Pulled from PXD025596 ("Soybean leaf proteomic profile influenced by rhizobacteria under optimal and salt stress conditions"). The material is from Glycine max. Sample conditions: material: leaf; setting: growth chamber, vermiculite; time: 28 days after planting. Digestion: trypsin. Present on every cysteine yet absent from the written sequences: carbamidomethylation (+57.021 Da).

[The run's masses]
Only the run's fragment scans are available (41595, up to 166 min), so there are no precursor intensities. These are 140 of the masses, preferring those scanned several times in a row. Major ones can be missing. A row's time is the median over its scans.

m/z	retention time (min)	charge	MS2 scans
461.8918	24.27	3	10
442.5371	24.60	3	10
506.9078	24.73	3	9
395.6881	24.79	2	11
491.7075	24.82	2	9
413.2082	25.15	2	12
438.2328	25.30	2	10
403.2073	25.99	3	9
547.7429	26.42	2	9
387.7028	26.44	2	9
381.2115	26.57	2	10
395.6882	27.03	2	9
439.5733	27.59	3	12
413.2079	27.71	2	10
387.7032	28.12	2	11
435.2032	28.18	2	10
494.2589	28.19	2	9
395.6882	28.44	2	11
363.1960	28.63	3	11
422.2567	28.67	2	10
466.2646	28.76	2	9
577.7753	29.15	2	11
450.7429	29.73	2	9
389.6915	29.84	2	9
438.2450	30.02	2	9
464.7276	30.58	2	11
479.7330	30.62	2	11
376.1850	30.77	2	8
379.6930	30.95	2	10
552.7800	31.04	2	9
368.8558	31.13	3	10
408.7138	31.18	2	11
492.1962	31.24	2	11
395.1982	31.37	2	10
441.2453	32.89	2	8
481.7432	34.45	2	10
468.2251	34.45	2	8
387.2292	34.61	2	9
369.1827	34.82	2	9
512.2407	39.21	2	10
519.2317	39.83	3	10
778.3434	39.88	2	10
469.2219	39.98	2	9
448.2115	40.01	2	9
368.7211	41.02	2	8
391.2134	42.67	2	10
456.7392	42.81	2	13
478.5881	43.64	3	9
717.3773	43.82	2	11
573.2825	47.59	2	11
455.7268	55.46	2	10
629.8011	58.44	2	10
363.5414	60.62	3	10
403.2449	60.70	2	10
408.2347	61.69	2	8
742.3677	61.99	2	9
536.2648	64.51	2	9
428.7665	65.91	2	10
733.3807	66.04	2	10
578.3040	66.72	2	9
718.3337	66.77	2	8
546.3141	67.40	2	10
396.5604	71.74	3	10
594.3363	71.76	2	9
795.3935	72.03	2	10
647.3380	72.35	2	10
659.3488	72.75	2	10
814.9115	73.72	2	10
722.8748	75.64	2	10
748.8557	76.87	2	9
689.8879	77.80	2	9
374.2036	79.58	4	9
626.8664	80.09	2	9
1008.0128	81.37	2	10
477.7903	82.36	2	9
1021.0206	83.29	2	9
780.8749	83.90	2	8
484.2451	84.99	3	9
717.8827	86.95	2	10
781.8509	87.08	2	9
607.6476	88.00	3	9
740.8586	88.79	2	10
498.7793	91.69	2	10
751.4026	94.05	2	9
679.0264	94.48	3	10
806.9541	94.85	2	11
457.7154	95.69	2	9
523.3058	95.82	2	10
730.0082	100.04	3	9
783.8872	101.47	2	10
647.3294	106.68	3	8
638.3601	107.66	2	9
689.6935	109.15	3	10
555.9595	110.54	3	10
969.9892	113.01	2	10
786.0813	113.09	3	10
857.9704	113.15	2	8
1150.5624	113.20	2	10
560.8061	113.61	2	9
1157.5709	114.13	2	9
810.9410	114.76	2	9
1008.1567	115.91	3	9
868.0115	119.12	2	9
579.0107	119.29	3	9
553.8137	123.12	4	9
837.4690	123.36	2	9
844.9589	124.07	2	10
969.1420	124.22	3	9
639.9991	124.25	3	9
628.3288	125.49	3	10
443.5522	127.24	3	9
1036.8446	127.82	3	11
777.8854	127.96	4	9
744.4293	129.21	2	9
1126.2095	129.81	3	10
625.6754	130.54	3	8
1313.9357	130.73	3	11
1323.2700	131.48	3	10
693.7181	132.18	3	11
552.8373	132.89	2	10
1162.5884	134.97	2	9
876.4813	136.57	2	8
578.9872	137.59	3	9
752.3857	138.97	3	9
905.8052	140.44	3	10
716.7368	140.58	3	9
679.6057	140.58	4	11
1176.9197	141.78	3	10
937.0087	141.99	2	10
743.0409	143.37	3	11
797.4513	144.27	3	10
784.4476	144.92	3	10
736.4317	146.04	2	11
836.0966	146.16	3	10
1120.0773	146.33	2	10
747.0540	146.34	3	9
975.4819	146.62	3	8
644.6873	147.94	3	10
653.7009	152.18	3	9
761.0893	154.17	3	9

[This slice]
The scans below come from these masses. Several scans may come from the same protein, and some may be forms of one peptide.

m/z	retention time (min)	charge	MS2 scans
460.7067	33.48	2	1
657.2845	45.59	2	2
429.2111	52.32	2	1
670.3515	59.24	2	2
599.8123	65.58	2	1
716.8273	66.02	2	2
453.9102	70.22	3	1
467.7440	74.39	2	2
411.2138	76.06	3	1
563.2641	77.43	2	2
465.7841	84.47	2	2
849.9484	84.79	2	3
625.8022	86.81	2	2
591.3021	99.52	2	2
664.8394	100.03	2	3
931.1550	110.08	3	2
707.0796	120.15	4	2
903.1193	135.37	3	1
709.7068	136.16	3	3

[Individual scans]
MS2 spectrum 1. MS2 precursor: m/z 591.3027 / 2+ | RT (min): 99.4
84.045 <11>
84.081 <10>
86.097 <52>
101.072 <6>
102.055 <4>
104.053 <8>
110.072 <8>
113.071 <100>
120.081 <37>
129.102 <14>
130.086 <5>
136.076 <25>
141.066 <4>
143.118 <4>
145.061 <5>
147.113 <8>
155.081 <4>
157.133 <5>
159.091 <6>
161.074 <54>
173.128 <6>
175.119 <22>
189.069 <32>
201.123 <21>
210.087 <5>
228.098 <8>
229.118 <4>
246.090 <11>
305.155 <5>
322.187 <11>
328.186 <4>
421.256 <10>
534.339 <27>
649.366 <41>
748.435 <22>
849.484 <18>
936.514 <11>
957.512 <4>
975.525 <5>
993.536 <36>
Best hit: GMGSTVDLVFR
Conf.: 99%
Alternative assignments: none in contention
Protein: Glutathione reductase (LOC100783766, I1MNX4)
Matched peaks:
84.045 <11> <unknown>
84.081 <10> <unknown>
86.097 <52> <L/I immonium>
101.072 <6> <unknown>
102.055 <4> <unknown>
104.053 <8> <M immonium>
110.072 <8> <unknown>
113.071 <100> <unknown>
120.081 <37> <F immonium>
129.102 <14> <unknown>
130.086 <5> <unknown>
136.076 <25> <unknown>
141.066 <4> <unknown>
143.118 <4> <unknown>
145.061 <5> <GS internal>
147.113 <8> <unknown>
155.081 <4> <unknown>
157.133 <5> <unknown>
159.091 <6> <unknown>
161.074 <54> <a2>
173.128 <6> <TV-CO internal>
175.119 <22> <y1>
189.069 <32> <b2>
201.123 <21> <TV internal>
210.087 <5> <unknown>
228.098 <8> <unknown>
229.118 <4> <DL internal>
246.090 <11> <b3>
305.155 <5> <unknown>
322.187 <11> <y2>
328.186 <4> <VDL internal>
421.256 <10> <y3>
534.339 <27> <y4>
649.366 <41> <y5>
748.435 <22> <y6>
849.484 <18> <y7>
936.514 <11> <y8>
957.512 <4> <unknown>
975.525 <5> <y9-H2O>
993.536 <36> <y9>

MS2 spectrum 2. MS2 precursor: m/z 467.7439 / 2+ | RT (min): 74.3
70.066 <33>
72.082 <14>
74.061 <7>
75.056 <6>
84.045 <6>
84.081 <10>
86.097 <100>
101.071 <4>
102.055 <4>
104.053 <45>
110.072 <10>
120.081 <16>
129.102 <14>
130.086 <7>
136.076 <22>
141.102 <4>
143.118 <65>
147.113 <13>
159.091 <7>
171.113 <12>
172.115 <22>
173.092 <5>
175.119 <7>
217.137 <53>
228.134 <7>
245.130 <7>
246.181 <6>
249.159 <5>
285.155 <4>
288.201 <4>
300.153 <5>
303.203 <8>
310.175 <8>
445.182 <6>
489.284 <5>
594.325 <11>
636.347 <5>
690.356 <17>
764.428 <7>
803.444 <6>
Best hit: MLSNWGVK
Conf.: 99%
Alternative assignments: none in contention
Protein: Glutathione reductase (LOC100783766, I1MNX4)
Matched peaks:
70.066 <33> <unknown>
72.082 <14> <V immonium>
74.061 <7> <unknown>
75.056 <6> <unknown>
84.045 <6> <unknown>
84.081 <10> <K-NH3 immonium>
86.097 <100> <L/I immonium>
101.071 <4> <unknown>
102.055 <4> <unknown>
104.053 <45> <M immonium>
110.072 <10> <unknown>
120.081 <16> <unknown>
129.102 <14> <y1-H2O>
130.086 <7> <y1-NH3>
136.076 <22> <unknown>
141.102 <4> <unknown>
143.118 <65> <unknown>
147.113 <13> <y1>
159.091 <7> <W immonium>
171.113 <12> <unknown>
172.115 <22> <unknown>
173.092 <5> <unknown>
175.119 <7> <unknown>
217.137 <53> <a2>
228.134 <7> <unknown>
245.130 <7> <b2>
246.181 <6> <y2>
249.159 <5> <unknown>
285.155 <4> <unknown>
288.201 <4> <unknown>
300.153 <5> <unknown>
303.203 <8> <y3>
310.175 <8> <unknown>
445.182 <6> <SNWG internal>
489.284 <5> <y4>
594.325 <11> <unknown>
636.347 <5> <unknown>
690.356 <17> <y6>
764.428 <7> <unknown>
803.444 <6> <y7>

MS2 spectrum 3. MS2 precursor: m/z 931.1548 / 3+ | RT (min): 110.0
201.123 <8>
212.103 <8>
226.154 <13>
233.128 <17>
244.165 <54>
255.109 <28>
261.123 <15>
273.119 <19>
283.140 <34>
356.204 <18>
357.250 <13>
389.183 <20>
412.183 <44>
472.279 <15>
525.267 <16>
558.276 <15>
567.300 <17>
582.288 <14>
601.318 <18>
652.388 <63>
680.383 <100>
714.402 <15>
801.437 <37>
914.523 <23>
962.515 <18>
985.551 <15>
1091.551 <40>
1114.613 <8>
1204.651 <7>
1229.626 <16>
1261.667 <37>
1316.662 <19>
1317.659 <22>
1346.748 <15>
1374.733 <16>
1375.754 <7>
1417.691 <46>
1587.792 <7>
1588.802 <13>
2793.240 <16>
Best hit: AQRPNIPGQELGITSDEALSLEDLPK
Conf.: 99%
Alternative assignments: none in contention
Protein: Glutathione reductase (LOC100783766, I1MNX4)
Matched peaks:
201.123 <8> <LS internal>
212.103 <8> <PN internal>
226.154 <13> <y2-H2O>
233.128 <17> <unknown>
244.165 <54> <y2>
255.109 <28> <unknown>
261.123 <15> <unknown>
273.119 <19> <unknown>
283.140 <34> <PGQ internal>
356.204 <18> <b3>
357.250 <13> <y3>
389.183 <20> <unknown>
412.183 <44> <PGQE internal>
472.279 <15> <y4>
525.267 <16> <PGQEL internal>
558.276 <15> <unknown>
567.300 <17> <b5>
582.288 <14> <PGQELG internal>
601.318 <18> <y5>
652.388 <63> <a6>
680.383 <100> <b6>
714.402 <15> <y6>
801.437 <37> <y7>
914.523 <23> <y8>
962.515 <18> <b9>
985.551 <15> <y9>
1091.551 <40> <b10>
1114.613 <8> <y10>
1204.651 <7> <b11>
1229.626 <16> <y11>
1261.667 <37> <b12>
1316.662 <19> <y12>
1317.659 <22> <y12 M+1>
1346.748 <15> <a13>
1374.733 <16> <b13>
1375.754 <7> <unknown>
1417.691 <46> <y13>
1587.792 <7> <y15>
1588.802 <13> <unknown>
2793.240 <16> <unknown>

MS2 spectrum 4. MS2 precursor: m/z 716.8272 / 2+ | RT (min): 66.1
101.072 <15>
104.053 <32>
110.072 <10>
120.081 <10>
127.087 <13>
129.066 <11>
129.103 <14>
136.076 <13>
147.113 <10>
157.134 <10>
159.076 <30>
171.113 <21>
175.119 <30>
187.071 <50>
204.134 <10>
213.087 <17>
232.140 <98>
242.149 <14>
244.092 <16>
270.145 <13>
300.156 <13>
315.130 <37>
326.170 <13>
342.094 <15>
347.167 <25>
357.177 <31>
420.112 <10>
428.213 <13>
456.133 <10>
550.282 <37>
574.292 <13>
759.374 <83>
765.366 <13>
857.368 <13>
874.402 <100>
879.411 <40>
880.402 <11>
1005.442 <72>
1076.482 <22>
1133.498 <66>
Best hit: DAIGAMNGQDLDGR
Conf.: 40%
Alternative assignments: DAIAGMNGQDLDGR - 35%; something unlisted - 25%
Matched peaks for the leading candidate:
101.072 <15> <Q immonium>
104.053 <32> <M immonium>
110.072 <10> <unknown>
120.081 <10> <unknown>
127.087 <13> <unknown>
129.066 <11> <GA internal>
129.103 <14> <unknown>
136.076 <13> <unknown>
147.113 <10> <unknown>
157.134 <10> <unknown>
159.076 <30> <a2>
171.113 <21> <IG internal>
175.119 <30> <y1>
187.071 <50> <b2>
204.134 <10> <unknown>
213.087 <17> <unknown>
232.140 <98> <y2>
242.149 <14> <AIG internal>
244.092 <16> <QD internal>
270.145 <13> <unknown>
300.156 <13> <b3>
315.130 <37> <unknown>
326.170 <13> <unknown>
342.094 <15> <unknown>
347.167 <25> <y3>
357.177 <31> <b4>
420.112 <10> <unknown>
428.213 <13> <b5>
456.133 <10> <unknown>
550.282 <37> <unknown>
574.292 <13> <unknown>
759.374 <83> <unknown>
765.366 <13> <unknown>
857.368 <13> <y8-NH3>
874.402 <100> <y8>
879.411 <40> <unknown>
880.402 <11> <unknown>
1005.442 <72> <y9>
1076.482 <22> <y10>
1133.498 <66> <y11>

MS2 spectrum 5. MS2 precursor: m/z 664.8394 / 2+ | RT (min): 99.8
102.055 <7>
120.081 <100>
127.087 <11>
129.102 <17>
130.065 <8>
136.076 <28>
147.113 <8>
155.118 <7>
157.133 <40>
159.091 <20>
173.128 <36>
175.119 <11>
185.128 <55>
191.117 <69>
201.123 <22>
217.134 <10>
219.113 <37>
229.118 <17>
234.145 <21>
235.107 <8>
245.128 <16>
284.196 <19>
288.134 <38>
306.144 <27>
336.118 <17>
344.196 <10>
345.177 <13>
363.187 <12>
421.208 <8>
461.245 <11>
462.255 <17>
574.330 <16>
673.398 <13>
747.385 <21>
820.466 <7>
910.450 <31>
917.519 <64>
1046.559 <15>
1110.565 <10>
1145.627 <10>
Best hit: AFSIYGDIVESK
Conf.: 99%
Alternative assignments: none in contention
Protein: RRM domain-containing protein (LOC100796704, K7LP97)
Matched peaks:
102.055 <7> <E immonium>
120.081 <100> <F immonium>
127.087 <11> <unknown>
129.102 <17> <y1-H2O>
130.065 <8> <unknown>
136.076 <28> <Y immonium>
147.113 <8> <y1>
155.118 <7> <unknown>
157.133 <40> <unknown>
159.091 <20> <unknown>
173.128 <36> <SI-CO internal>
175.119 <11> <unknown>
185.128 <55> <unknown>
191.117 <69> <a2>
201.123 <22> <SI internal>
217.134 <10> <unknown>
219.113 <37> <b2>
229.118 <17> <DI internal>
234.145 <21> <y2>
235.107 <8> <FS internal>
245.128 <16> <unknown>
284.196 <19> <unknown>
288.134 <38> <b3-H2O>
306.144 <27> <b3>
336.118 <17> <YGD internal>
344.196 <10> <unknown>
345.177 <13> <y3-H2O>
363.187 <12> <y3>
421.208 <8> <SIYG internal>
461.245 <11> <unknown>
462.255 <17> <y4>
574.330 <16> <unknown>
673.398 <13> <unknown>
747.385 <21> <y7>
820.466 <7> <unknown>
910.450 <31> <y8>
917.519 <64> <unknown>
1046.559 <15> <unknown>
1110.565 <10> <y10>
1145.627 <10> <unknown>

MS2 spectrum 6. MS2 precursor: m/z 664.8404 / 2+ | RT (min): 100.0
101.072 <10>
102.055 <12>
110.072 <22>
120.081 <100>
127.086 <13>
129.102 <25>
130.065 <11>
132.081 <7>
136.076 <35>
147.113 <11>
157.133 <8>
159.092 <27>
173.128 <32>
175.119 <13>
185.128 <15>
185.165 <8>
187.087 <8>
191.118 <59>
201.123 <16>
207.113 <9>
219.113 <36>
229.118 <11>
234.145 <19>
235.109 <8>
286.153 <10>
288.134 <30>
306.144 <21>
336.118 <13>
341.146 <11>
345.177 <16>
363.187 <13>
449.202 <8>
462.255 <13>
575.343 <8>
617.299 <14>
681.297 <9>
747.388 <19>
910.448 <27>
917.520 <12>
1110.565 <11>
The same precursor as scan 5 and at about the same time. The peaks in common include scan 5's b3, y1, y2, y3, y4, y7, y8 and y10.
Best hit: AFSIYGDIVESK
Conf.: 99%
Alternative assignments: none in contention
Protein: RRM domain-containing protein (LOC100796704, K7LP97)
Matched peaks:
101.072 <10> <unknown>
102.055 <12> <E immonium>
110.072 <22> <unknown>
120.081 <100> <F immonium>
127.086 <13> <unknown>
129.102 <25> <y1-H2O>
130.065 <11> <unknown>
132.081 <7> <unknown>
136.076 <35> <Y immonium>
147.113 <11> <y1>
157.133 <8> <unknown>
159.092 <27> <unknown>
173.128 <32> <SI-CO internal>
175.119 <13> <unknown>
185.128 <15> <unknown>
185.165 <8> <unknown>
187.087 <8> <unknown>
191.118 <59> <a2>
201.123 <16> <SI internal>
207.113 <9> <FS-CO internal>
219.113 <36> <b2>
229.118 <11> <DI internal>
234.145 <19> <y2>
235.109 <8> <FS internal>
286.153 <10> <unknown>
288.134 <30> <b3-H2O>
306.144 <21> <b3>
336.118 <13> <YGD internal>
341.146 <11> <unknown>
345.177 <16> <y3-H2O>
363.187 <13> <y3>
449.202 <8> <IYGD internal>
462.255 <13> <y4>
575.343 <8> <y5>
617.299 <14> <unknown>
681.297 <9> <unknown>
747.388 <19> <y7>
910.448 <27> <y8>
917.520 <12> <unknown>
1110.565 <11> <y10>

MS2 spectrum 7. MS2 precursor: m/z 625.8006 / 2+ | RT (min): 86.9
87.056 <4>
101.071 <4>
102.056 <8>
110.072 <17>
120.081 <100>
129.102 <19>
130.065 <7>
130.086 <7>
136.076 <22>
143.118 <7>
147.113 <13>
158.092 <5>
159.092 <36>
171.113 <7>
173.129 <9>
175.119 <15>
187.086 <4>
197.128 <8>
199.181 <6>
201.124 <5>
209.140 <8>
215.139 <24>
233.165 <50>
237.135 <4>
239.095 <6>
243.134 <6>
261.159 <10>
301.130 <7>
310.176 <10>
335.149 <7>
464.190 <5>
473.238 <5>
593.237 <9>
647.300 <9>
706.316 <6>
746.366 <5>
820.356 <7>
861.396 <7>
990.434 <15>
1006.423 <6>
Best hit: FLEDVSSYYK
Conf.: 99%
Alternative assignments: none in contention
Protein: Enoyl reductase (ER) domain-containing protein (GLYMA_18G298200, A0A0R4J5U6)
Matched peaks:
87.056 <4> <unknown>
101.071 <4> <unknown>
102.056 <8> <E immonium>
110.072 <17> <unknown>
120.081 <100> <F immonium>
129.102 <19> <y1-H2O>
130.065 <7> <unknown>
130.086 <7> <y1-NH3>
136.076 <22> <Y immonium>
143.118 <7> <unknown>
147.113 <13> <y1>
158.092 <5> <unknown>
159.092 <36> <unknown>
171.113 <7> <unknown>
173.129 <9> <unknown>
175.119 <15> <unknown>
187.086 <4> <unknown>
197.128 <8> <unknown>
199.181 <6> <unknown>
201.124 <5> <unknown>
209.140 <8> <unknown>
215.139 <24> <LE-CO internal>
233.165 <50> <a2>
237.135 <4> <unknown>
239.095 <6> <unknown>
243.134 <6> <LE internal>
261.159 <10> <b2>
301.130 <7> <unknown>
310.176 <10> <y2>
335.149 <7> <unknown>
464.190 <5> <unknown>
473.238 <5> <y3>
593.237 <9> <unknown>
647.300 <9> <y5>
706.316 <6> <unknown>
746.366 <5> <y6>
820.356 <7> <unknown>
861.396 <7> <y7>
990.434 <15> <y8>
1006.423 <6> <unknown>

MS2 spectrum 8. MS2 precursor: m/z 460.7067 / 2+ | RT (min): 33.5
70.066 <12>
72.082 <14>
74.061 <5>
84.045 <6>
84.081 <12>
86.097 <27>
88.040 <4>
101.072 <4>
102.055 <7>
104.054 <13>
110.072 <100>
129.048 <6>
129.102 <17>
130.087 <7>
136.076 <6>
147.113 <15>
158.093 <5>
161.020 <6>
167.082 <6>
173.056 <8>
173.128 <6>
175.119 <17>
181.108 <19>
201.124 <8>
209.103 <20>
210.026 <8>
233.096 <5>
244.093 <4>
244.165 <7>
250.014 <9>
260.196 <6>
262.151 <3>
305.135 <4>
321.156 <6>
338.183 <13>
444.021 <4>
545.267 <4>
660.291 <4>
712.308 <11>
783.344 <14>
Best hit: HANMEYR
Conf.: 98%
Alternative assignments: none in contention
Protein: Suppressor of forked domain-containing protein (LOC100787373, K7KFI9)
Matched peaks:
70.066 <12> <unknown>
72.082 <14> <unknown>
74.061 <5> <unknown>
84.045 <6> <E-H2O immonium>
84.081 <12> <unknown>
86.097 <27> <unknown>
88.040 <4> <unknown>
101.072 <4> <unknown>
102.055 <7> <E immonium>
104.054 <13> <M immonium>
110.072 <100> <H immonium>
129.048 <6> <unknown>
129.102 <17> <unknown>
130.087 <7> <unknown>
136.076 <6> <Y immonium>
147.113 <15> <unknown>
158.093 <5> <y1-NH3>
161.020 <6> <unknown>
167.082 <6> <unknown>
173.056 <8> <unknown>
173.128 <6> <unknown>
175.119 <17> <y1>
181.108 <19> <a2>
201.124 <8> <unknown>
209.103 <20> <b2>
210.026 <8> <unknown>
233.096 <5> <unknown>
244.093 <4> <unknown>
244.165 <7> <unknown>
250.014 <9> <unknown>
260.196 <6> <unknown>
262.151 <3> <unknown>
305.135 <4> <b3-H2O>
321.156 <6> <y2-NH3>
338.183 <13> <y2>
444.021 <4> <unknown>
545.267 <4> <unknown>
660.291 <4> <unknown>
712.308 <11> <y5>
783.344 <14> <y6>

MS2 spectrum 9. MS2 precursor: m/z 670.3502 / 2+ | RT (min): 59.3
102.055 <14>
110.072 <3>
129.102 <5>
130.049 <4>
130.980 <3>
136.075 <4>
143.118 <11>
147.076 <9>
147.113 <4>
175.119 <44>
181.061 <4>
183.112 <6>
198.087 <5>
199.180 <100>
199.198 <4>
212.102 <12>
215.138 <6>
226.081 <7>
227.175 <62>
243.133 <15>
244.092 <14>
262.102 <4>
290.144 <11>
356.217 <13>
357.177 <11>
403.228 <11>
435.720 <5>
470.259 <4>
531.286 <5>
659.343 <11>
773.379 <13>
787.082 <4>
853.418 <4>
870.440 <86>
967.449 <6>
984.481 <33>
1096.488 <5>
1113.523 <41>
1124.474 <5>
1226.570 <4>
Best hit: ILENPNQQLDR
Conf.: 99%
Alternative assignments: none in contention
Protein: Suppressor of forked domain-containing protein (LOC100787373, K7KFI9)
Matched peaks:
102.055 <14> <E immonium>
110.072 <3> <unknown>
129.102 <5> <unknown>
130.049 <4> <unknown>
130.980 <3> <unknown>
136.075 <4> <unknown>
143.118 <11> <unknown>
147.076 <9> <unknown>
147.113 <4> <unknown>
175.119 <44> <y1>
181.061 <4> <unknown>
183.112 <6> <unknown>
198.087 <5> <unknown>
199.180 <100> <a2>
199.198 <4> <unknown>
212.102 <12> <NP internal>
215.138 <6> <LE-CO internal>
226.081 <7> <EN-H2O internal>
227.175 <62> <b2>
243.133 <15> <LE internal>
244.092 <14> <EN internal>
262.102 <4> <unknown>
290.144 <11> <y2>
356.217 <13> <b3>
357.177 <11> <LEN internal>
403.228 <11> <y3>
435.720 <5> <y7²⁺>
470.259 <4> <b4>
531.286 <5> <y4>
659.343 <11> <y5>
773.379 <13> <unknown>
787.082 <4> <unknown>
853.418 <4> <y7-NH3>
870.440 <86> <y7>
967.449 <6> <y8-NH3>
984.481 <33> <y8>
1096.488 <5> <y9-NH3>
1113.523 <41> <y9>
1124.474 <5> <unknown>
1226.570 <4> <unknown>

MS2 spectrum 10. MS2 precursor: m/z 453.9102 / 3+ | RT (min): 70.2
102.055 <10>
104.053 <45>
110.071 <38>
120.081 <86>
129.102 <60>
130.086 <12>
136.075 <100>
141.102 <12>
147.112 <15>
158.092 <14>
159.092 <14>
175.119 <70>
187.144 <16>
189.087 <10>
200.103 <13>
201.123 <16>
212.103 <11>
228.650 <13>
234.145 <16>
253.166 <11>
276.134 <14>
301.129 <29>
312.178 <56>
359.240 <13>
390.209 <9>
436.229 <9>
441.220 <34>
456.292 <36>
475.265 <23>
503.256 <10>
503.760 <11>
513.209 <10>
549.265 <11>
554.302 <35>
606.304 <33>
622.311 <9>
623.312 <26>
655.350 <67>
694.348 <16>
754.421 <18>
Best hit: KFGAAMVTLEHR
Conf.: 99%
Alternative assignments: none in contention
Protein: Serine protease EDA2 (LOC100805858, I1MN82)
Matched peaks:
102.055 <10> <E immonium>
104.053 <45> <M immonium>
110.071 <38> <H immonium>
120.081 <86> <F immonium>
129.102 <60> <unknown>
130.086 <12> <unknown>
136.075 <100> <unknown>
141.102 <12> <unknown>
147.112 <15> <unknown>
158.092 <14> <y1-NH3>
159.092 <14> <unknown>
175.119 <70> <y1>
187.144 <16> <unknown>
189.087 <10> <unknown>
200.103 <13> <GAA internal>
201.123 <16> <VT internal>
212.103 <11> <unknown>
228.650 <13> <unknown>
234.145 <16> <unknown>
253.166 <11> <unknown>
276.134 <14> <FGA internal>
301.129 <29> <unknown>
312.178 <56> <y2>
359.240 <13> <unknown>
390.209 <9> <unknown>
436.229 <9> <unknown>
441.220 <34> <y3>
456.292 <36> <unknown>
475.265 <23> <b5>
503.256 <10> <unknown>
503.760 <11> <unknown>
513.209 <10> <unknown>
549.265 <11> <unknown>
554.302 <35> <y4>
606.304 <33> <b6>
622.311 <9> <unknown>
623.312 <26> <unknown>
655.350 <67> <y5>
694.348 <16> <unknown>
754.421 <18> <y6>

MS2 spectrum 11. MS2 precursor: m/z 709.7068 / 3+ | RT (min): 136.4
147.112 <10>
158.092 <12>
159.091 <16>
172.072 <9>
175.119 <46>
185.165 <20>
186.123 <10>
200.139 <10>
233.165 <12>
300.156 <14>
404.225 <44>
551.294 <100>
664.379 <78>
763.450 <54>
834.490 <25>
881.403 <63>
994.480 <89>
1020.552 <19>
Best hit: VITDHGEELIADAVLFATGR
Conf.: 90%
Alternative assignments: none in contention
Protein: Glutathione reductase (LOC100783766, I1MNX4)
Matched peaks:
147.112 <10> <unknown>
158.092 <12> <y1-NH3>
159.091 <16> <unknown>
172.072 <9> <unknown>
175.119 <46> <y1>
185.165 <20> <a2>
186.123 <10> <unknown>
200.139 <10> <unknown>
233.165 <12> <unknown>
300.156 <14> <IAD internal>
404.225 <44> <y4>
551.294 <100> <y5>
664.379 <78> <y6>
763.450 <54> <y7>
834.490 <25> <y8>
881.403 <63> <b8>
994.480 <89> <b9>
1020.552 <19> <y10>

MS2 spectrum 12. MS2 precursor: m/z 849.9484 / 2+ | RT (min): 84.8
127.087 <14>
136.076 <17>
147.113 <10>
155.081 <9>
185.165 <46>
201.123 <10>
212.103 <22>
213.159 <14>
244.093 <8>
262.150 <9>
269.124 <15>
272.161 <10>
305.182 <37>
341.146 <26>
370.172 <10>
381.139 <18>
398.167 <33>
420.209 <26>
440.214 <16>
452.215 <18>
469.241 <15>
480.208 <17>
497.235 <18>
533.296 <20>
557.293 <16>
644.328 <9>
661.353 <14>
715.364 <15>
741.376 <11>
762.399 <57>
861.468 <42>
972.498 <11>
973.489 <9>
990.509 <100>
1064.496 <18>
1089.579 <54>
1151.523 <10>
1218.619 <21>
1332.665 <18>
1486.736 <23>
Best hit: IVGPNEVEVTQLDGTK
Conf.: 99%
Alternative assignments: none in contention
Protein: Glutathione reductase (LOC100783766, I1MNX4)
Matched peaks:
127.087 <14> <GP-CO internal>
136.076 <17> <unknown>
147.113 <10> <y1>
155.081 <9> <GP internal>
185.165 <46> <a2>
201.123 <10> <VT internal>
212.103 <22> <PN internal>
213.159 <14> <b2>
244.093 <8> <NE internal>
262.150 <9> <unknown>
269.124 <15> <GPN internal>
272.161 <10> <unknown>
305.182 <37> <y3>
341.146 <26> <PNE internal>
370.172 <10> <unknown>
381.139 <18> <unknown>
398.167 <33> <GPNE internal>
420.209 <26> <y4>
440.214 <16> <PNEV internal>
452.215 <18> <unknown>
469.241 <15> <unknown>
480.208 <17> <unknown>
497.235 <18> <unknown>
533.296 <20> <y5>
557.293 <16> <unknown>
644.328 <9> <y6-NH3>
661.353 <14> <y6>
715.364 <15> <y13²⁺>
741.376 <11> <unknown>
762.399 <57> <y7>
861.468 <42> <y8>
972.498 <11> <y9-H2O>
973.489 <9> <y9-NH3>
990.509 <100> <y9>
1064.496 <18> <unknown>
1089.579 <54> <y10>
1151.523 <10> <unknown>
1218.619 <21> <y11>
1332.665 <18> <y12>
1486.736 <23> <y14>

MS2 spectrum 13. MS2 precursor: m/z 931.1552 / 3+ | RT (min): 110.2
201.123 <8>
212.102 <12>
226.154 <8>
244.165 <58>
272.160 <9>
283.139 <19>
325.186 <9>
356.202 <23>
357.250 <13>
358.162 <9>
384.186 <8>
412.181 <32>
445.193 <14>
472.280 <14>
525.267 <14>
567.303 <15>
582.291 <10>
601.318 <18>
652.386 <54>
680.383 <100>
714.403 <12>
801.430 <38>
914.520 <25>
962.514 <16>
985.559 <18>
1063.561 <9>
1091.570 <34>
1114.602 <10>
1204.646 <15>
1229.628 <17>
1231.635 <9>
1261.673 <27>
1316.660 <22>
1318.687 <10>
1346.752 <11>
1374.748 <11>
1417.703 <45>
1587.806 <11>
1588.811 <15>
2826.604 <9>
Same precursor as scan 3 and at about the same time. Shared peaks include scan 3's y7, y8, y9, y10, y11, y12, y13 and y15.
Best hit: AQRPNIPGQELGITSDEALSLEDLPK
Conf.: 99%
Alternative assignments: none in contention
Protein: Glutathione reductase (LOC100783766, I1MNX4)
Matched peaks:
201.123 <8> <LS internal>
212.102 <12> <PN internal>
226.154 <8> <y2-H2O>
244.165 <58> <y2>
272.160 <9> <GIT internal>
283.139 <19> <PGQ internal>
325.186 <9> <PNI internal>
356.202 <23> <b3>
357.250 <13> <y3>
358.162 <9> <LED internal>
384.186 <8> <unknown>
412.181 <32> <PGQE internal>
445.193 <14> <SLED internal>
472.280 <14> <y4>
525.267 <14> <PGQEL internal>
567.303 <15> <b5>
582.291 <10> <PGQELG internal>
601.318 <18> <y5>
652.386 <54> <a6>
680.383 <100> <b6>
714.403 <12> <y6>
801.430 <38> <y7>
914.520 <25> <y8>
962.514 <16> <b9>
985.559 <18> <y9>
1063.561 <9> <a10>
1091.570 <34> <b10>
1114.602 <10> <y10>
1204.646 <15> <b11>
1229.628 <17> <y11>
1231.635 <9> <unknown>
1261.673 <27> <b12>
1316.660 <22> <y12>
1318.687 <10> <unknown>
1346.752 <11> <a13>
1374.748 <11> <b13>
1417.703 <45> <y13>
1587.806 <11> <y15>
1588.811 <15> <y15 M+1>
2826.604 <9> <unknown>

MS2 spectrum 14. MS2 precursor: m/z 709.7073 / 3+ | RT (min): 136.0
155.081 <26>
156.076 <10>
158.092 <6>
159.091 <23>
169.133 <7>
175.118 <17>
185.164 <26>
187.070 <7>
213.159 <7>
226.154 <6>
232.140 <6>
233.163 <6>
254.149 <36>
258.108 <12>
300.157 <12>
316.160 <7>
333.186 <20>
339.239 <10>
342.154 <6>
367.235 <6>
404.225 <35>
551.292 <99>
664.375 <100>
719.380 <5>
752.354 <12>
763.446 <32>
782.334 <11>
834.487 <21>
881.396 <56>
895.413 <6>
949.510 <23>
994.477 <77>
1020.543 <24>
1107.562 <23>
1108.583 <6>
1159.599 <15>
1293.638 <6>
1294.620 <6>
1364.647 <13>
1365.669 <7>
The same precursor as scan 11 and at about the same time. The peaks in common include that scan's b9, y1, y4, y5, y6, y7, y8 and y10.
Best hit: VITDHGEELIADAVLFATGR
Conf.: 99%
Alternative assignments: none in contention
Protein: Glutathione reductase (LOC100783766, I1MNX4)
Matched peaks:
155.081 <26> <unknown>
156.076 <10> <unknown>
158.092 <6> <y1-NH3>
159.091 <23> <unknown>
169.133 <7> <unknown>
175.118 <17> <y1>
185.164 <26> <a2>
187.070 <7> <GE internal>
213.159 <7> <b2>
226.154 <6> <unknown>
232.140 <6> <y2>
233.163 <6> <unknown>
254.149 <36> <unknown>
258.108 <12> <ADA internal>
300.157 <12> <IAD internal>
316.160 <7> <y3-NH3>
333.186 <20> <y3>
339.239 <10> <unknown>
342.154 <6> <unknown>
367.235 <6> <unknown>
404.225 <35> <y4>
551.292 <99> <y5>
664.375 <100> <y6>
719.380 <5> <unknown>
752.354 <12> <b7>
763.446 <32> <y7>
782.334 <11> <unknown>
834.487 <21> <y8>
881.396 <56> <b8>
895.413 <6> <unknown>
949.510 <23> <y9>
994.477 <77> <b9>
1020.543 <24> <y10>
1107.562 <23> <b10>
1108.583 <6> <unknown>
1159.599 <15> <unknown>
1293.638 <6> <b12>
1294.620 <6> <unknown>
1364.647 <13> <b13>
1365.669 <7> <unknown>

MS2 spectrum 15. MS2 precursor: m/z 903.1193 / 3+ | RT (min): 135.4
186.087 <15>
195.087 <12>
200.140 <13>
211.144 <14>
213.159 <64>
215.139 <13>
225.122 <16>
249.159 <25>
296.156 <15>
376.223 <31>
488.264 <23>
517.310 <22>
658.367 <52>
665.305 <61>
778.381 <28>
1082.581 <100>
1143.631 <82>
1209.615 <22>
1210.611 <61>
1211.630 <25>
Best hit: IVYIEDMNEGLESAPAAFVGLFHGK
Conf.: 60%
Alternative assignments: something unlisted - 40%
Protein: Enoyl reductase (ER) domain-containing protein (GLYMA_18G298200, A0A0R4J5U6), if the peptide is right
Matched peaks:
186.087 <15> <unknown>
195.087 <12> <unknown>
200.140 <13> <unknown>
211.144 <14> <unknown>
213.159 <64> <b2>
215.139 <13> <unknown>
225.122 <16> <unknown>
249.159 <25> <unknown>
296.156 <15> <unknown>
376.223 <31> <b3>
488.264 <23> <y4>
517.310 <22> <unknown>
658.367 <52> <y6>
665.305 <61> <unknown>
778.381 <28> <unknown>
1082.581 <100> <unknown>
1143.631 <82> <y11>
1209.615 <22> <unknown>
1210.611 <61> <unknown>
1211.630 <25> <unknown>

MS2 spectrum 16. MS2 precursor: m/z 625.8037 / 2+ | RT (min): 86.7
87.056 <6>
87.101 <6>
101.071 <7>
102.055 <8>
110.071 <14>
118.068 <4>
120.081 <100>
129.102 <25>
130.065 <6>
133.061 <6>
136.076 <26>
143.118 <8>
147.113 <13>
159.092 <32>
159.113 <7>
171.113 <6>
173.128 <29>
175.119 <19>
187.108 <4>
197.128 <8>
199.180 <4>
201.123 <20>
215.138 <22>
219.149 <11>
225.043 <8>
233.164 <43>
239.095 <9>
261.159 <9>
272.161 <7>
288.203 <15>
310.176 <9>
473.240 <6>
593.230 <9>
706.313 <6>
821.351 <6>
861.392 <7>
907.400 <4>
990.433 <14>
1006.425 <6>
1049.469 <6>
Same precursor as scan 7 and at about the same time. Shared peaks include that scan's b2, y1, y2, y3, y7 and y8.
Best hit: FLEDVSSYYK
Conf.: 98%
Alternative assignments: none in contention
Protein: Enoyl reductase (ER) domain-containing protein (GLYMA_18G298200, A0A0R4J5U6)
Matched peaks:
87.056 <6> <unknown>
87.101 <6> <unknown>
101.071 <7> <unknown>
102.055 <8> <E immonium>
110.071 <14> <unknown>
118.068 <4> <unknown>
120.081 <100> <F immonium>
129.102 <25> <y1-H2O>
130.065 <6> <unknown>
133.061 <6> <unknown>
136.076 <26> <Y immonium>
143.118 <8> <unknown>
147.113 <13> <y1>
159.092 <32> <unknown>
159.113 <7> <VS-CO internal>
171.113 <6> <unknown>
173.128 <29> <unknown>
175.119 <19> <unknown>
187.108 <4> <VS internal>
197.128 <8> <unknown>
199.180 <4> <unknown>
201.123 <20> <unknown>
215.138 <22> <unknown>
219.149 <11> <unknown>
225.043 <8> <unknown>
233.164 <43> <a2>
239.095 <9> <unknown>
261.159 <9> <b2>
272.161 <7> <unknown>
288.203 <15> <unknown>
310.176 <9> <y2>
473.240 <6> <y3>
593.230 <9> <unknown>
706.313 <6> <unknown>
821.351 <6> <unknown>
861.392 <7> <y7>
907.400 <4> <unknown>
990.433 <14> <y8>
1006.425 <6> <unknown>
1049.469 <6> <unknown>

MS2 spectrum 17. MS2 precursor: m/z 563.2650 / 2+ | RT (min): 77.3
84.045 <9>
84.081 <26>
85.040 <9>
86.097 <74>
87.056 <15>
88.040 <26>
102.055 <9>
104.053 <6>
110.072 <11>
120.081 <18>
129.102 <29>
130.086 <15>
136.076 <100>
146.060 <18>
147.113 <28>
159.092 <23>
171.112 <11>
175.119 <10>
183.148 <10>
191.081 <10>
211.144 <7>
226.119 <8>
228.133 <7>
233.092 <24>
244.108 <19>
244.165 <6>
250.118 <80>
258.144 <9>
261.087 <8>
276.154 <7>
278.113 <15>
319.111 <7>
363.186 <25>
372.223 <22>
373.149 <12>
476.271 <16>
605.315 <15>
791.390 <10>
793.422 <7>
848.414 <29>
Best hit: NYGWELSEK
Conf.: 99%
Alternative assignments: none in contention
Protein: Glutathione reductase (LOC100783766, I1MNX4)
Matched peaks:
84.045 <9> <E-H2O immonium>
84.081 <26> <K-NH3 immonium>
85.040 <9> <unknown>
86.097 <74> <L/I immonium>
87.056 <15> <a1>
88.040 <26> <unknown>
102.055 <9> <E immonium>
104.053 <6> <unknown>
110.072 <11> <unknown>
120.081 <18> <unknown>
129.102 <29> <y1-H2O>
130.086 <15> <y1-NH3>
136.076 <100> <Y immonium>
146.060 <18> <unknown>
147.113 <28> <y1>
159.092 <23> <W immonium>
171.112 <11> <unknown>
175.119 <10> <unknown>
183.148 <10> <unknown>
191.081 <10> <unknown>
211.144 <7> <unknown>
226.119 <8> <unknown>
228.133 <7> <unknown>
233.092 <24> <unknown>
244.108 <19> <GW internal>
244.165 <6> <unknown>
250.118 <80> <a2>
258.144 <9> <y2-H2O>
261.087 <8> <b2-NH3>
276.154 <7> <y2>
278.113 <15> <b2>
319.111 <7> <unknown>
363.186 <25> <y3>
372.223 <22> <unknown>
373.149 <12> <GWE internal>
476.271 <16> <y4>
605.315 <15> <y5>
791.390 <10> <y6>
793.422 <7> <unknown>
848.414 <29> <y7>

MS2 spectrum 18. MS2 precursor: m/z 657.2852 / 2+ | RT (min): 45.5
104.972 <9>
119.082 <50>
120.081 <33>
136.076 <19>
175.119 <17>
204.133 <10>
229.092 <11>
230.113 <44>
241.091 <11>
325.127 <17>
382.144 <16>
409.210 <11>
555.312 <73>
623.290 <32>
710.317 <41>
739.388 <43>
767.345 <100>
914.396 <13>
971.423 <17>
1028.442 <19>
Best hit: GGGGGGGFGSGGGYNR
Conf.: 99%
Alternative assignments: none in contention
Protein: RRM domain-containing protein (LOC100796704, K7LP97)
Matched peaks:
104.972 <9> <unknown>
119.082 <50> <unknown>
120.081 <33> <F immonium>
136.076 <19> <Y immonium>
175.119 <17> <y1>
204.133 <10> <unknown>
229.092 <11> <b4>
230.113 <44> <unknown>
241.091 <11> <unknown>
325.127 <17> <b6-H2O>
382.144 <16> <b7-H2O>
409.210 <11> <unknown>
555.312 <73> <unknown>
623.290 <32> <y6>
710.317 <41> <y7>
739.388 <43> <unknown>
767.345 <100> <y8>
914.396 <13> <y9>
971.423 <17> <y10>
1028.442 <19> <y11>

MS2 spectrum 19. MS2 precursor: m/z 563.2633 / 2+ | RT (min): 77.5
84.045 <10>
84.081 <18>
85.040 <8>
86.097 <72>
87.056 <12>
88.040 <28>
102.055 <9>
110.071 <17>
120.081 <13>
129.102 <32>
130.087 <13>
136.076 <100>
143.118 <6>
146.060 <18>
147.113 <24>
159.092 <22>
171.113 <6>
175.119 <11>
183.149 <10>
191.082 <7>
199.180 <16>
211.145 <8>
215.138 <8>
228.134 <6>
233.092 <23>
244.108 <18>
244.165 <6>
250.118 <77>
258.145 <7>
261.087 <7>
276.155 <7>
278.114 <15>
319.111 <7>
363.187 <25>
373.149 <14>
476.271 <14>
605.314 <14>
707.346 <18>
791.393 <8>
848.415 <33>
Same precursor as scan 17 and at about the same time. Shared peaks include that scan's b2, y1, y2, y3, y4, y5, y6 and y7.
Best hit: NYGWELSEK
Conf.: 99%
Alternative assignments: none in contention
Protein: Glutathione reductase (LOC100783766, I1MNX4)
Matched peaks:
84.045 <10> <E-H2O immonium>
84.081 <18> <K-NH3 immonium>
85.040 <8> <unknown>
86.097 <72> <L/I immonium>
87.056 <12> <a1>
88.040 <28> <unknown>
102.055 <9> <E immonium>
110.071 <17> <unknown>
120.081 <13> <unknown>
129.102 <32> <y1-H2O>
130.087 <13> <y1-NH3>
136.076 <100> <Y immonium>
143.118 <6> <unknown>
146.060 <18> <unknown>
147.113 <24> <y1>
159.092 <22> <W immonium>
171.113 <6> <unknown>
175.119 <11> <unknown>
183.149 <10> <unknown>
191.082 <7> <unknown>
199.180 <16> <unknown>
211.145 <8> <unknown>
215.138 <8> <unknown>
228.134 <6> <unknown>
233.092 <23> <unknown>
244.108 <18> <GW internal>
244.165 <6> <unknown>
250.118 <77> <a2>
258.145 <7> <y2-H2O>
261.087 <7> <b2-NH3>
276.155 <7> <y2>
278.114 <15> <b2>
319.111 <7> <unknown>
363.187 <25> <y3>
373.149 <14> <GWE internal>
476.271 <14> <y4>
605.314 <14> <y5>
707.346 <18> <unknown>
791.393 <8> <y6>
848.415 <33> <y7>

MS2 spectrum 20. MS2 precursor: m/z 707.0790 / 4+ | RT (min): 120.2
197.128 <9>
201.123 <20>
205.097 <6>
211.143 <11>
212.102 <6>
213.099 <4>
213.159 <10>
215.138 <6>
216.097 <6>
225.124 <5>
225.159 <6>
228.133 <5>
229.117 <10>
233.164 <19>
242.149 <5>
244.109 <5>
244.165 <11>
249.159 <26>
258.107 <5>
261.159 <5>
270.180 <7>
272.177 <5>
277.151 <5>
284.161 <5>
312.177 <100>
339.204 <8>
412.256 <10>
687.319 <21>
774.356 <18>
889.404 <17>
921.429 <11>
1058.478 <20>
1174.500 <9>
Best hit: YLNTQELWFDQTLDHFSPYDHR
Conf.: 90%
Alternative assignments: none in contention
Protein: Serine protease EDA2 (LOC100805858, I1MN82)
Matched peaks:
197.128 <9> <TL-H2O internal>
201.123 <20> <LD-CO internal>
205.097 <6> <y3-H2O²⁺>
211.143 <11> <unknown>
212.102 <6> <unknown>
213.099 <4> <unknown>
213.159 <10> <unknown>
215.138 <6> <TL internal>
216.097 <6> <NT internal>
225.124 <5> <unknown>
225.159 <6> <unknown>
228.133 <5> <LN internal>
229.117 <10> <LD internal>
233.164 <19> <unknown>
242.149 <5> <unknown>
244.109 <5> <unknown>
244.165 <11> <unknown>
249.159 <26> <a2>
258.107 <5> <QE internal>
261.159 <5> <unknown>
270.180 <7> <unknown>
272.177 <5> <unknown>
277.151 <5> <b2>
284.161 <5> <unknown>
312.177 <100> <y2>
339.204 <8> <unknown>
412.256 <10> <unknown>
687.319 <21> <y5>
774.356 <18> <y6>
889.404 <17> <y14²⁺>
921.429 <11> <y7>
1058.478 <20> <y8>
1174.500 <9> <unknown>

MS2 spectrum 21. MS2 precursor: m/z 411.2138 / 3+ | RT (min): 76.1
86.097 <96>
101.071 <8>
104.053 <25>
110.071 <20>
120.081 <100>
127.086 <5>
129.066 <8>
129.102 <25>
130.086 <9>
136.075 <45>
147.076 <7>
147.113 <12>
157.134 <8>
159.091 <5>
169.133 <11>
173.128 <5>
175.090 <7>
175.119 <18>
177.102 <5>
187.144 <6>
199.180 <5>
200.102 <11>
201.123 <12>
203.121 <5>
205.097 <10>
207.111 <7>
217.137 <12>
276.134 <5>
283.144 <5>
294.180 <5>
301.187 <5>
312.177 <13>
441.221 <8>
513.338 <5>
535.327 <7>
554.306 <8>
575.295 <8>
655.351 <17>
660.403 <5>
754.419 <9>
Against scan 10, the neutral mass is about 128.09 Da lighter. Shared peaks include that scan's y1, y2, y3, y4, y5 and y6.
Best hit: FGAAMVTLEHR
Conf.: 99%
Alternative assignments: none in contention
Protein: Serine protease EDA2 (LOC100805858, I1MN82)
Matched peaks:
86.097 <96> <L/I immonium>
101.071 <8> <GA-CO internal>
104.053 <25> <M immonium>
110.071 <20> <H immonium>
120.081 <100> <F immonium>
127.086 <5> <unknown>
129.066 <8> <GA internal>
129.102 <25> <unknown>
130.086 <9> <unknown>
136.075 <45> <unknown>
147.076 <7> <unknown>
147.113 <12> <unknown>
157.134 <8> <unknown>
159.091 <5> <unknown>
169.133 <11> <unknown>
173.128 <5> <VT-CO internal>
175.090 <7> <unknown>
175.119 <18> <y1>
177.102 <5> <a2>
187.144 <6> <unknown>
199.180 <5> <unknown>
200.102 <11> <GAA internal>
201.123 <12> <VT internal>
203.121 <5> <unknown>
205.097 <10> <b2>
207.111 <7> <unknown>
217.137 <12> <unknown>
276.134 <5> <b3>
283.144 <5> <unknown>
294.180 <5> <unknown>
301.187 <5> <unknown>
312.177 <13> <y2>
441.221 <8> <y3>
513.338 <5> <unknown>
535.327 <7> <unknown>
554.306 <8> <y4>
575.295 <8> <unknown>
655.351 <17> <y5>
660.403 <5> <unknown>
754.419 <9> <y6>

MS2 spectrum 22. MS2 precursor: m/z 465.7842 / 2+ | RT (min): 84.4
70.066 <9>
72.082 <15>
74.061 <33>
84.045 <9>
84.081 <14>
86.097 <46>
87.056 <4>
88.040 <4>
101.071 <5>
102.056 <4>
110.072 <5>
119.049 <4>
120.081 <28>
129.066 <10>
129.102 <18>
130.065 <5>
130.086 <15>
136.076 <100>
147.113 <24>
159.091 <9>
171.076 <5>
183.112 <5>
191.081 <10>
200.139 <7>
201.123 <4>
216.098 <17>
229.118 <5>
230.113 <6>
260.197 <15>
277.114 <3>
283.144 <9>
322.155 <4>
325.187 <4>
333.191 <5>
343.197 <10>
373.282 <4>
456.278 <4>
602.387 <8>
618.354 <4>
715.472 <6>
Best hit: TNLTQLIK
Conf.: 99%
Alternative assignments: none in contention
Protein: Glutathione reductase (LOC100783766, I1MNX4)
Matched peaks:
70.066 <9> <unknown>
72.082 <15> <unknown>
74.061 <33> <a1>
84.045 <9> <Q-NH3 immonium>
84.081 <14> <K-NH3 immonium>
86.097 <46> <L/I immonium>
87.056 <4> <N immonium>
88.040 <4> <unknown>
101.071 <5> <Q immonium>
102.056 <4> <unknown>
110.072 <5> <unknown>
119.049 <4> <unknown>
120.081 <28> <unknown>
129.066 <10> <unknown>
129.102 <18> <y1-H2O>
130.065 <5> <unknown>
130.086 <15> <y1-NH3>
136.076 <100> <unknown>
147.113 <24> <y1>
159.091 <9> <unknown>
171.076 <5> <unknown>
183.112 <5> <unknown>
191.081 <10> <unknown>
200.139 <7> <unknown>
201.123 <4> <unknown>
216.098 <17> <b2>
229.118 <5> <unknown>
230.113 <6> <unknown>
260.197 <15> <y2>
277.114 <3> <unknown>
283.144 <9> <unknown>
322.155 <4> <unknown>
325.187 <4> <LTQ-H2O internal>
333.191 <5> <unknown>
343.197 <10> <LTQ internal>
373.282 <4> <y3>
456.278 <4> <LTQL internal>
602.387 <8> <y5>
618.354 <4> <unknown>
715.472 <6> <y6>

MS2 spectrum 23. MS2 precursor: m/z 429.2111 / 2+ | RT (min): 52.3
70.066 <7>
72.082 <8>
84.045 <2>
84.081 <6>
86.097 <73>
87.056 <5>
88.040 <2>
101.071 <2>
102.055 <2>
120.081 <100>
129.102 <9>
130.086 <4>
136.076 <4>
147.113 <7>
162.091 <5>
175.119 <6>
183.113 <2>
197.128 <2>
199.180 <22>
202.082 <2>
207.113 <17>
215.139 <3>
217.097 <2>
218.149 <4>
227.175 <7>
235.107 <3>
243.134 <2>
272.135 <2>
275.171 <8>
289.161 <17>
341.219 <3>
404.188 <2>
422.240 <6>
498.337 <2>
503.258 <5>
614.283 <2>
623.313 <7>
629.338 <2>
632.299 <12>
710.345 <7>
Best hit: FSSNFGAK
Conf.: 99%
Alternative assignments: none in contention
Protein: Glutathione reductase (LOC100783766, I1MNX4)
Matched peaks:
70.066 <7> <unknown>
72.082 <8> <unknown>
84.045 <2> <unknown>
84.081 <6> <K-NH3 immonium>
86.097 <73> <unknown>
87.056 <5> <N immonium>
88.040 <2> <unknown>
101.071 <2> <unknown>
102.055 <2> <unknown>
120.081 <100> <F immonium>
129.102 <9> <y1-H2O>
130.086 <4> <y1-NH3>
136.076 <4> <unknown>
147.113 <7> <y1>
162.091 <5> <unknown>
175.119 <6> <unknown>
183.113 <2> <unknown>
197.128 <2> <unknown>
199.180 <22> <unknown>
202.082 <2> <SN internal>
207.113 <17> <a2>
215.139 <3> <unknown>
217.097 <2> <b2-H2O>
218.149 <4> <y2>
227.175 <7> <unknown>
235.107 <3> <b2>
243.134 <2> <unknown>
272.135 <2> <unknown>
275.171 <8> <y3>
289.161 <17> <unknown>
341.219 <3> <unknown>
404.188 <2> <unknown>
422.240 <6> <y4>
498.337 <2> <unknown>
503.258 <5> <unknown>
614.283 <2> <unknown>
623.313 <7> <y6>
629.338 <2> <unknown>
632.299 <12> <unknown>
710.345 <7> <y7>

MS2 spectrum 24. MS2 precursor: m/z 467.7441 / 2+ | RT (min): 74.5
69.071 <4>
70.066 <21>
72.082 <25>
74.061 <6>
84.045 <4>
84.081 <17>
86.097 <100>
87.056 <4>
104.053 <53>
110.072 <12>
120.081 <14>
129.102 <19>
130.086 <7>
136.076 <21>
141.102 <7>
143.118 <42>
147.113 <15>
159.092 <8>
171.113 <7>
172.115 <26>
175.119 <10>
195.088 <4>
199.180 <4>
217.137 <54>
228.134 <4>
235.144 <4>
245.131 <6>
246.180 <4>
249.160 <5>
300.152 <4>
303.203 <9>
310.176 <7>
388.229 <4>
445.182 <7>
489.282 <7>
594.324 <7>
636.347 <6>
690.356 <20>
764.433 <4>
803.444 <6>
The same precursor as scan 2 and at about the same time. Recurring here: that scan's b2, y1, y2, y3, y4, y6 and y7.
Best hit: MLSNWGVK
Conf.: 99%
Alternative assignments: none in contention
Protein: Glutathione reductase (LOC100783766, I1MNX4)
Matched peaks:
69.071 <4> <unknown>
70.066 <21> <unknown>
72.082 <25> <V immonium>
74.061 <6> <unknown>
84.045 <4> <unknown>
84.081 <17> <K-NH3 immonium>
86.097 <100> <L/I immonium>
87.056 <4> <N immonium>
104.053 <53> <M immonium>
110.072 <12> <unknown>
120.081 <14> <unknown>
129.102 <19> <y1-H2O>
130.086 <7> <y1-NH3>
136.076 <21> <unknown>
141.102 <7> <unknown>
143.118 <42> <unknown>
147.113 <15> <y1>
159.092 <8> <W immonium>
171.113 <7> <unknown>
172.115 <26> <unknown>
175.119 <10> <unknown>
195.088 <4> <unknown>
199.180 <4> <unknown>
217.137 <54> <a2>
228.134 <4> <unknown>
235.144 <4> <unknown>
245.131 <6> <b2>
246.180 <4> <y2>
249.160 <5> <unknown>
300.152 <4> <unknown>
303.203 <9> <y3>
310.176 <7> <unknown>
388.229 <4> <unknown>
445.182 <7> <SNWG internal>
489.282 <7> <y4>
594.324 <7> <unknown>
636.347 <6> <unknown>
690.356 <20> <y6>
764.433 <4> <unknown>
803.444 <6> <y7>

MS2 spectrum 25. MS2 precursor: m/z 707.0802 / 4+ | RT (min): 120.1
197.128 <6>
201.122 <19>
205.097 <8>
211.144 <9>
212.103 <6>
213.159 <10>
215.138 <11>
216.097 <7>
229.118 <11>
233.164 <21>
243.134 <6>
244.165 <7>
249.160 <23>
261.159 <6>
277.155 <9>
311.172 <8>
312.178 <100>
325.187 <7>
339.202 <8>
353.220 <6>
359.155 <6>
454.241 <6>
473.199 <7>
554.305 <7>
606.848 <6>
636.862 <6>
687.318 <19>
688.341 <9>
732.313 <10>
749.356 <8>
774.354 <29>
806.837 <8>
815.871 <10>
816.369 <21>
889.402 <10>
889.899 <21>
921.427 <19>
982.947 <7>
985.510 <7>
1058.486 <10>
Same precursor as scan 20 and at about the same time. Recurring here: scan 20's b2, y2, y5, y6, y7, y8 and y14²⁺.
Best hit: YLNTQELWFDQTLDHFSPYDHR
Conf.: 90%
Alternative assignments: none in contention
Protein: Serine protease EDA2 (LOC100805858, I1MN82)
Matched peaks:
197.128 <6> <TL-H2O internal>
201.122 <19> <LD-CO internal>
205.097 <8> <y3-H2O²⁺>
211.144 <9> <unknown>
212.103 <6> <unknown>
213.159 <10> <unknown>
215.138 <11> <TL internal>
216.097 <7> <NT internal>
229.118 <11> <LD internal>
233.164 <21> <unknown>
243.134 <6> <EL internal>
244.165 <7> <unknown>
249.160 <23> <a2>
261.159 <6> <unknown>
277.155 <9> <b2>
311.172 <8> <unknown>
312.178 <100> <y2>
325.187 <7> <unknown>
339.202 <8> <unknown>
353.220 <6> <unknown>
359.155 <6> <TQE internal>
454.241 <6> <unknown>
473.199 <7> <NTQE internal>
554.305 <7> <unknown>
606.848 <6> <unknown>
636.862 <6> <unknown>
687.318 <19> <y5>
688.341 <9> <unknown>
732.313 <10> <b6-NH3>
749.356 <8> <b6>
774.354 <29> <y6>
806.837 <8> <unknown>
815.871 <10> <y13²⁺>
816.369 <21> <unknown>
889.402 <10> <y14²⁺>
889.899 <21> <y14²⁺ M+1>
921.427 <19> <y7>
982.947 <7> <unknown>
985.510 <7> <unknown>
1058.486 <10> <y8>

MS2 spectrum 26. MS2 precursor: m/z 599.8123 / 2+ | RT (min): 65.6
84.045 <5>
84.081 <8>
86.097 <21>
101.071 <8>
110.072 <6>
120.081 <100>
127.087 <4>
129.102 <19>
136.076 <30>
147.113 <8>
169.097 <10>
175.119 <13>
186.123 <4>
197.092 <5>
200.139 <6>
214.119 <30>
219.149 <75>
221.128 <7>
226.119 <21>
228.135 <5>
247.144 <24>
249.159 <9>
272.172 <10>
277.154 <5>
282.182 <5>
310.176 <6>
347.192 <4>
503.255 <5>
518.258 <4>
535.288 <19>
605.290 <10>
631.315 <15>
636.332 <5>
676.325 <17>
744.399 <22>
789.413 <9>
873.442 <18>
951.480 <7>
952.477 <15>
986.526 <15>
Best hit: FVYLASGNAEK
Conf.: 90%
Alternative assignments: none in contention
Protein: Suppressor of forked domain-containing protein (LOC100787373, K7KFI9)
Matched peaks:
84.045 <5> <E-H2O immonium>
84.081 <8> <K-NH3 immonium>
86.097 <21> <L/I immonium>
101.071 <8> <unknown>
110.072 <6> <unknown>
120.081 <100> <F immonium>
127.087 <4> <unknown>
129.102 <19> <y1-H2O>
136.076 <30> <Y immonium>
147.113 <8> <y1>
169.097 <10> <unknown>
175.119 <13> <unknown>
186.123 <4> <unknown>
197.092 <5> <unknown>
200.139 <6> <unknown>
214.119 <30> <unknown>
219.149 <75> <a2>
221.128 <7> <unknown>
226.119 <21> <unknown>
228.135 <5> <unknown>
247.144 <24> <b2>
249.159 <9> <YL-CO internal>
272.172 <10> <unknown>
277.154 <5> <YL internal>
282.182 <5> <unknown>
310.176 <6> <unknown>
347.192 <4> <y3>
503.255 <5> <unknown>
518.258 <4> <y5>
535.288 <19> <unknown>
605.290 <10> <y6>
631.315 <15> <unknown>
636.332 <5> <unknown>
676.325 <17> <y7>
744.399 <22> <unknown>
789.413 <9> <y8>
873.442 <18> <unknown>
951.480 <7> <unknown>
952.477 <15> <y9>
986.526 <15> <unknown>
Looks chimeric with: VNLEIQQAER [z=2] - y1 = 175.119, b2 = 214.119, y4 = 503.255, y5 = 631.315, y6 = 744.399, y7 = 873.442, y8 = 986.526

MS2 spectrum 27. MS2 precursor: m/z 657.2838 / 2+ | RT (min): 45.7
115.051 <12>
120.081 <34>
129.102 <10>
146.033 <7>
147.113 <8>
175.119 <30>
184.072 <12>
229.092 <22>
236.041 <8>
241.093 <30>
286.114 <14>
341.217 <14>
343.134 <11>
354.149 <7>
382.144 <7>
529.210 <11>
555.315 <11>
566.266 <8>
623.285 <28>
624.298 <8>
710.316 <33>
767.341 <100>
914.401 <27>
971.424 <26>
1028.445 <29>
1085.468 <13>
Same precursor as scan 18 and at about the same time. Shared peaks include that scan's b4, y1, y6, y7, y8, y9, y10 and y11.
Best hit: GGGGGGGFGSGGGYNR
Conf.: 99%
Alternative assignments: none in contention
Protein: RRM domain-containing protein (LOC100796704, K7LP97)
Matched peaks:
115.051 <12> <b2>
120.081 <34> <F immonium>
129.102 <10> <unknown>
146.033 <7> <unknown>
147.113 <8> <unknown>
175.119 <30> <y1>
184.072 <12> <unknown>
229.092 <22> <b4>
236.041 <8> <unknown>
241.093 <30> <unknown>
286.114 <14> <b5>
341.217 <14> <unknown>
343.134 <11> <b6>
354.149 <7> <unknown>
382.144 <7> <b7-H2O>
529.210 <11> <b8-H2O>
555.315 <11> <unknown>
566.266 <8> <y5>
623.285 <28> <y6>
624.298 <8> <unknown>
710.316 <33> <y7>
767.341 <100> <y8>
914.401 <27> <y9>
971.424 <26> <y10>
1028.445 <29> <y11>
1085.468 <13> <y12>

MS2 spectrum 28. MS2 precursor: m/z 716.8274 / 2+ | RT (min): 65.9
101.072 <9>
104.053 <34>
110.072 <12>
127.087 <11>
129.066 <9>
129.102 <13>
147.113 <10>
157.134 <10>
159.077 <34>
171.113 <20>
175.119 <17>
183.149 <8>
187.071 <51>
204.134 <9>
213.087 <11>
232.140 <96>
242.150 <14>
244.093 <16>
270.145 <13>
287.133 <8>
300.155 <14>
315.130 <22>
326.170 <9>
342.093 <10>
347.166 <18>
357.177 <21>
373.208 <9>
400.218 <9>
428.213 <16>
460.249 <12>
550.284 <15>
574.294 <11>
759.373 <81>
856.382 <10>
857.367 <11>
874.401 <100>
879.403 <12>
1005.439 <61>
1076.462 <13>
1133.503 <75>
Best hit: DAIAGMNGQDLDGR
Conf.: 60%
Alternative assignments: DAIGAMNGQDLDGR - 35%
Protein: RRM domain-containing protein (LOC100796704, K7LP97), if the peptide is right
Matched peaks for the leading candidate:
101.072 <9> <Q immonium>
104.053 <34> <M immonium>
110.072 <12> <unknown>
127.087 <11> <unknown>
129.066 <9> <AG internal>
129.102 <13> <unknown>
147.113 <10> <unknown>
157.134 <10> <unknown>
159.077 <34> <a2>
171.113 <20> <unknown>
175.119 <17> <y1>
183.149 <8> <unknown>
187.071 <51> <b2>
204.134 <9> <unknown>
213.087 <11> <unknown>
232.140 <96> <y2>
242.150 <14> <IAG internal>
244.093 <16> <QD internal>
270.145 <13> <unknown>
287.133 <8> <unknown>
300.155 <14> <b3>
315.130 <22> <unknown>
326.170 <9> <unknown>
342.093 <10> <unknown>
347.166 <18> <y3>
357.177 <21> <QDL internal>
373.208 <9> <unknown>
400.218 <9> <a5>
428.213 <16> <b5>
460.249 <12> <y4>
550.284 <15> <unknown>
574.294 <11> <unknown>
759.373 <81> <unknown>
856.382 <10> <y8-H2O>
857.367 <11> <y8-NH3>
874.401 <100> <y8>
879.403 <12> <unknown>
1005.439 <61> <y9>
1076.462 <13> <unknown>
1133.503 <75> <y11>

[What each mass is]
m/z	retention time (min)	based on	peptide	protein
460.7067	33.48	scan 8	HANMEYR	Suppressor of forked domain-containing protein (K7KFI9)
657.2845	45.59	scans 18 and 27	GGGGGGGFGSGGGYNR	RRM domain-containing protein (K7LP97)
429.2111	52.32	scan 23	FSSNFGAK	Glutathione reductase (I1MNX4)
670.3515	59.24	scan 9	ILENPNQQLDR	Suppressor of forked domain-containing protein (K7KFI9)
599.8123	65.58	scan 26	FVYLASGNAEK	Suppressor of forked domain-containing protein (K7KFI9)
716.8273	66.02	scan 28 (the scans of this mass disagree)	DAIAGMNGQDLDGR (uncertain)	RRM domain-containing protein (K7LP97), if the peptide is right
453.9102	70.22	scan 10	KFGAAMVTLEHR	Serine protease EDA2 (I1MN82)
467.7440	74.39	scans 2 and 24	MLSNWGVK	Glutathione reductase (I1MNX4)
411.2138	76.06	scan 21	FGAAMVTLEHR	Serine protease EDA2 (I1MN82)
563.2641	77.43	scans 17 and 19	NYGWELSEK	Glutathione reductase (I1MNX4)
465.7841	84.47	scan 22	TNLTQLIK	Glutathione reductase (I1MNX4)
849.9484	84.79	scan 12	IVGPNEVEVTQLDGTK	Glutathione reductase (I1MNX4)
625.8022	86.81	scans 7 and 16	FLEDVSSYYK	Enoyl reductase (ER) domain-containing protein (A0A0R4J5U6)
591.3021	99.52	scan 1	GMGSTVDLVFR	Glutathione reductase (I1MNX4)
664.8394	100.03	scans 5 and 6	AFSIYGDIVESK	RRM domain-containing protein (K7LP97)
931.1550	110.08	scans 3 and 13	AQRPNIPGQELGITSDEALSLEDLPK	Glutathione reductase (I1MNX4)
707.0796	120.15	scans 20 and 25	YLNTQELWFDQTLDHFSPYDHR	Serine protease EDA2 (I1MN82)
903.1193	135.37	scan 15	IVYIEDMNEGLESAPAAFVGLFHGK (uncertain)	Enoyl reductase (ER) domain-containing protein (A0A0R4J5U6), if the peptide is right
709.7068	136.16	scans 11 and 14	VITDHGEELIADAVLFATGR	Glutathione reductase (I1MNX4)

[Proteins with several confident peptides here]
- Scans 1, 2, 3, 11, 12, 13, 14, 17, 19, 22, 23 and 24: 8 peptides of Glutathione reductase (LOC100783766, I1MNX4). These scans cover residues 43-50, 99-107, 133-140, 148-163, 179-204, 224-234, 265-272 and 279-298 of its 501 residues.
- Scans 5, 6, 18 and 27: 2 peptides of RRM domain-containing protein (LOC100796704, K7LP97). These scans cover residues 27-38 and 91-106 of its 170 residues. Scan 28 may belong here too.
- Scans 8, 9 and 26: 3 peptides of Suppressor of forked domain-containing protein (LOC100787373, K7KFI9). These scans cover residues 307-317, 534-540 and 577-587 of its 828 residues.
- Scans 10, 20, 21 and 25: 3 peptides of Serine protease EDA2 (LOC100805858, I1MN82). These scans cover residues 43-64 and 108-119 of its 488 residues.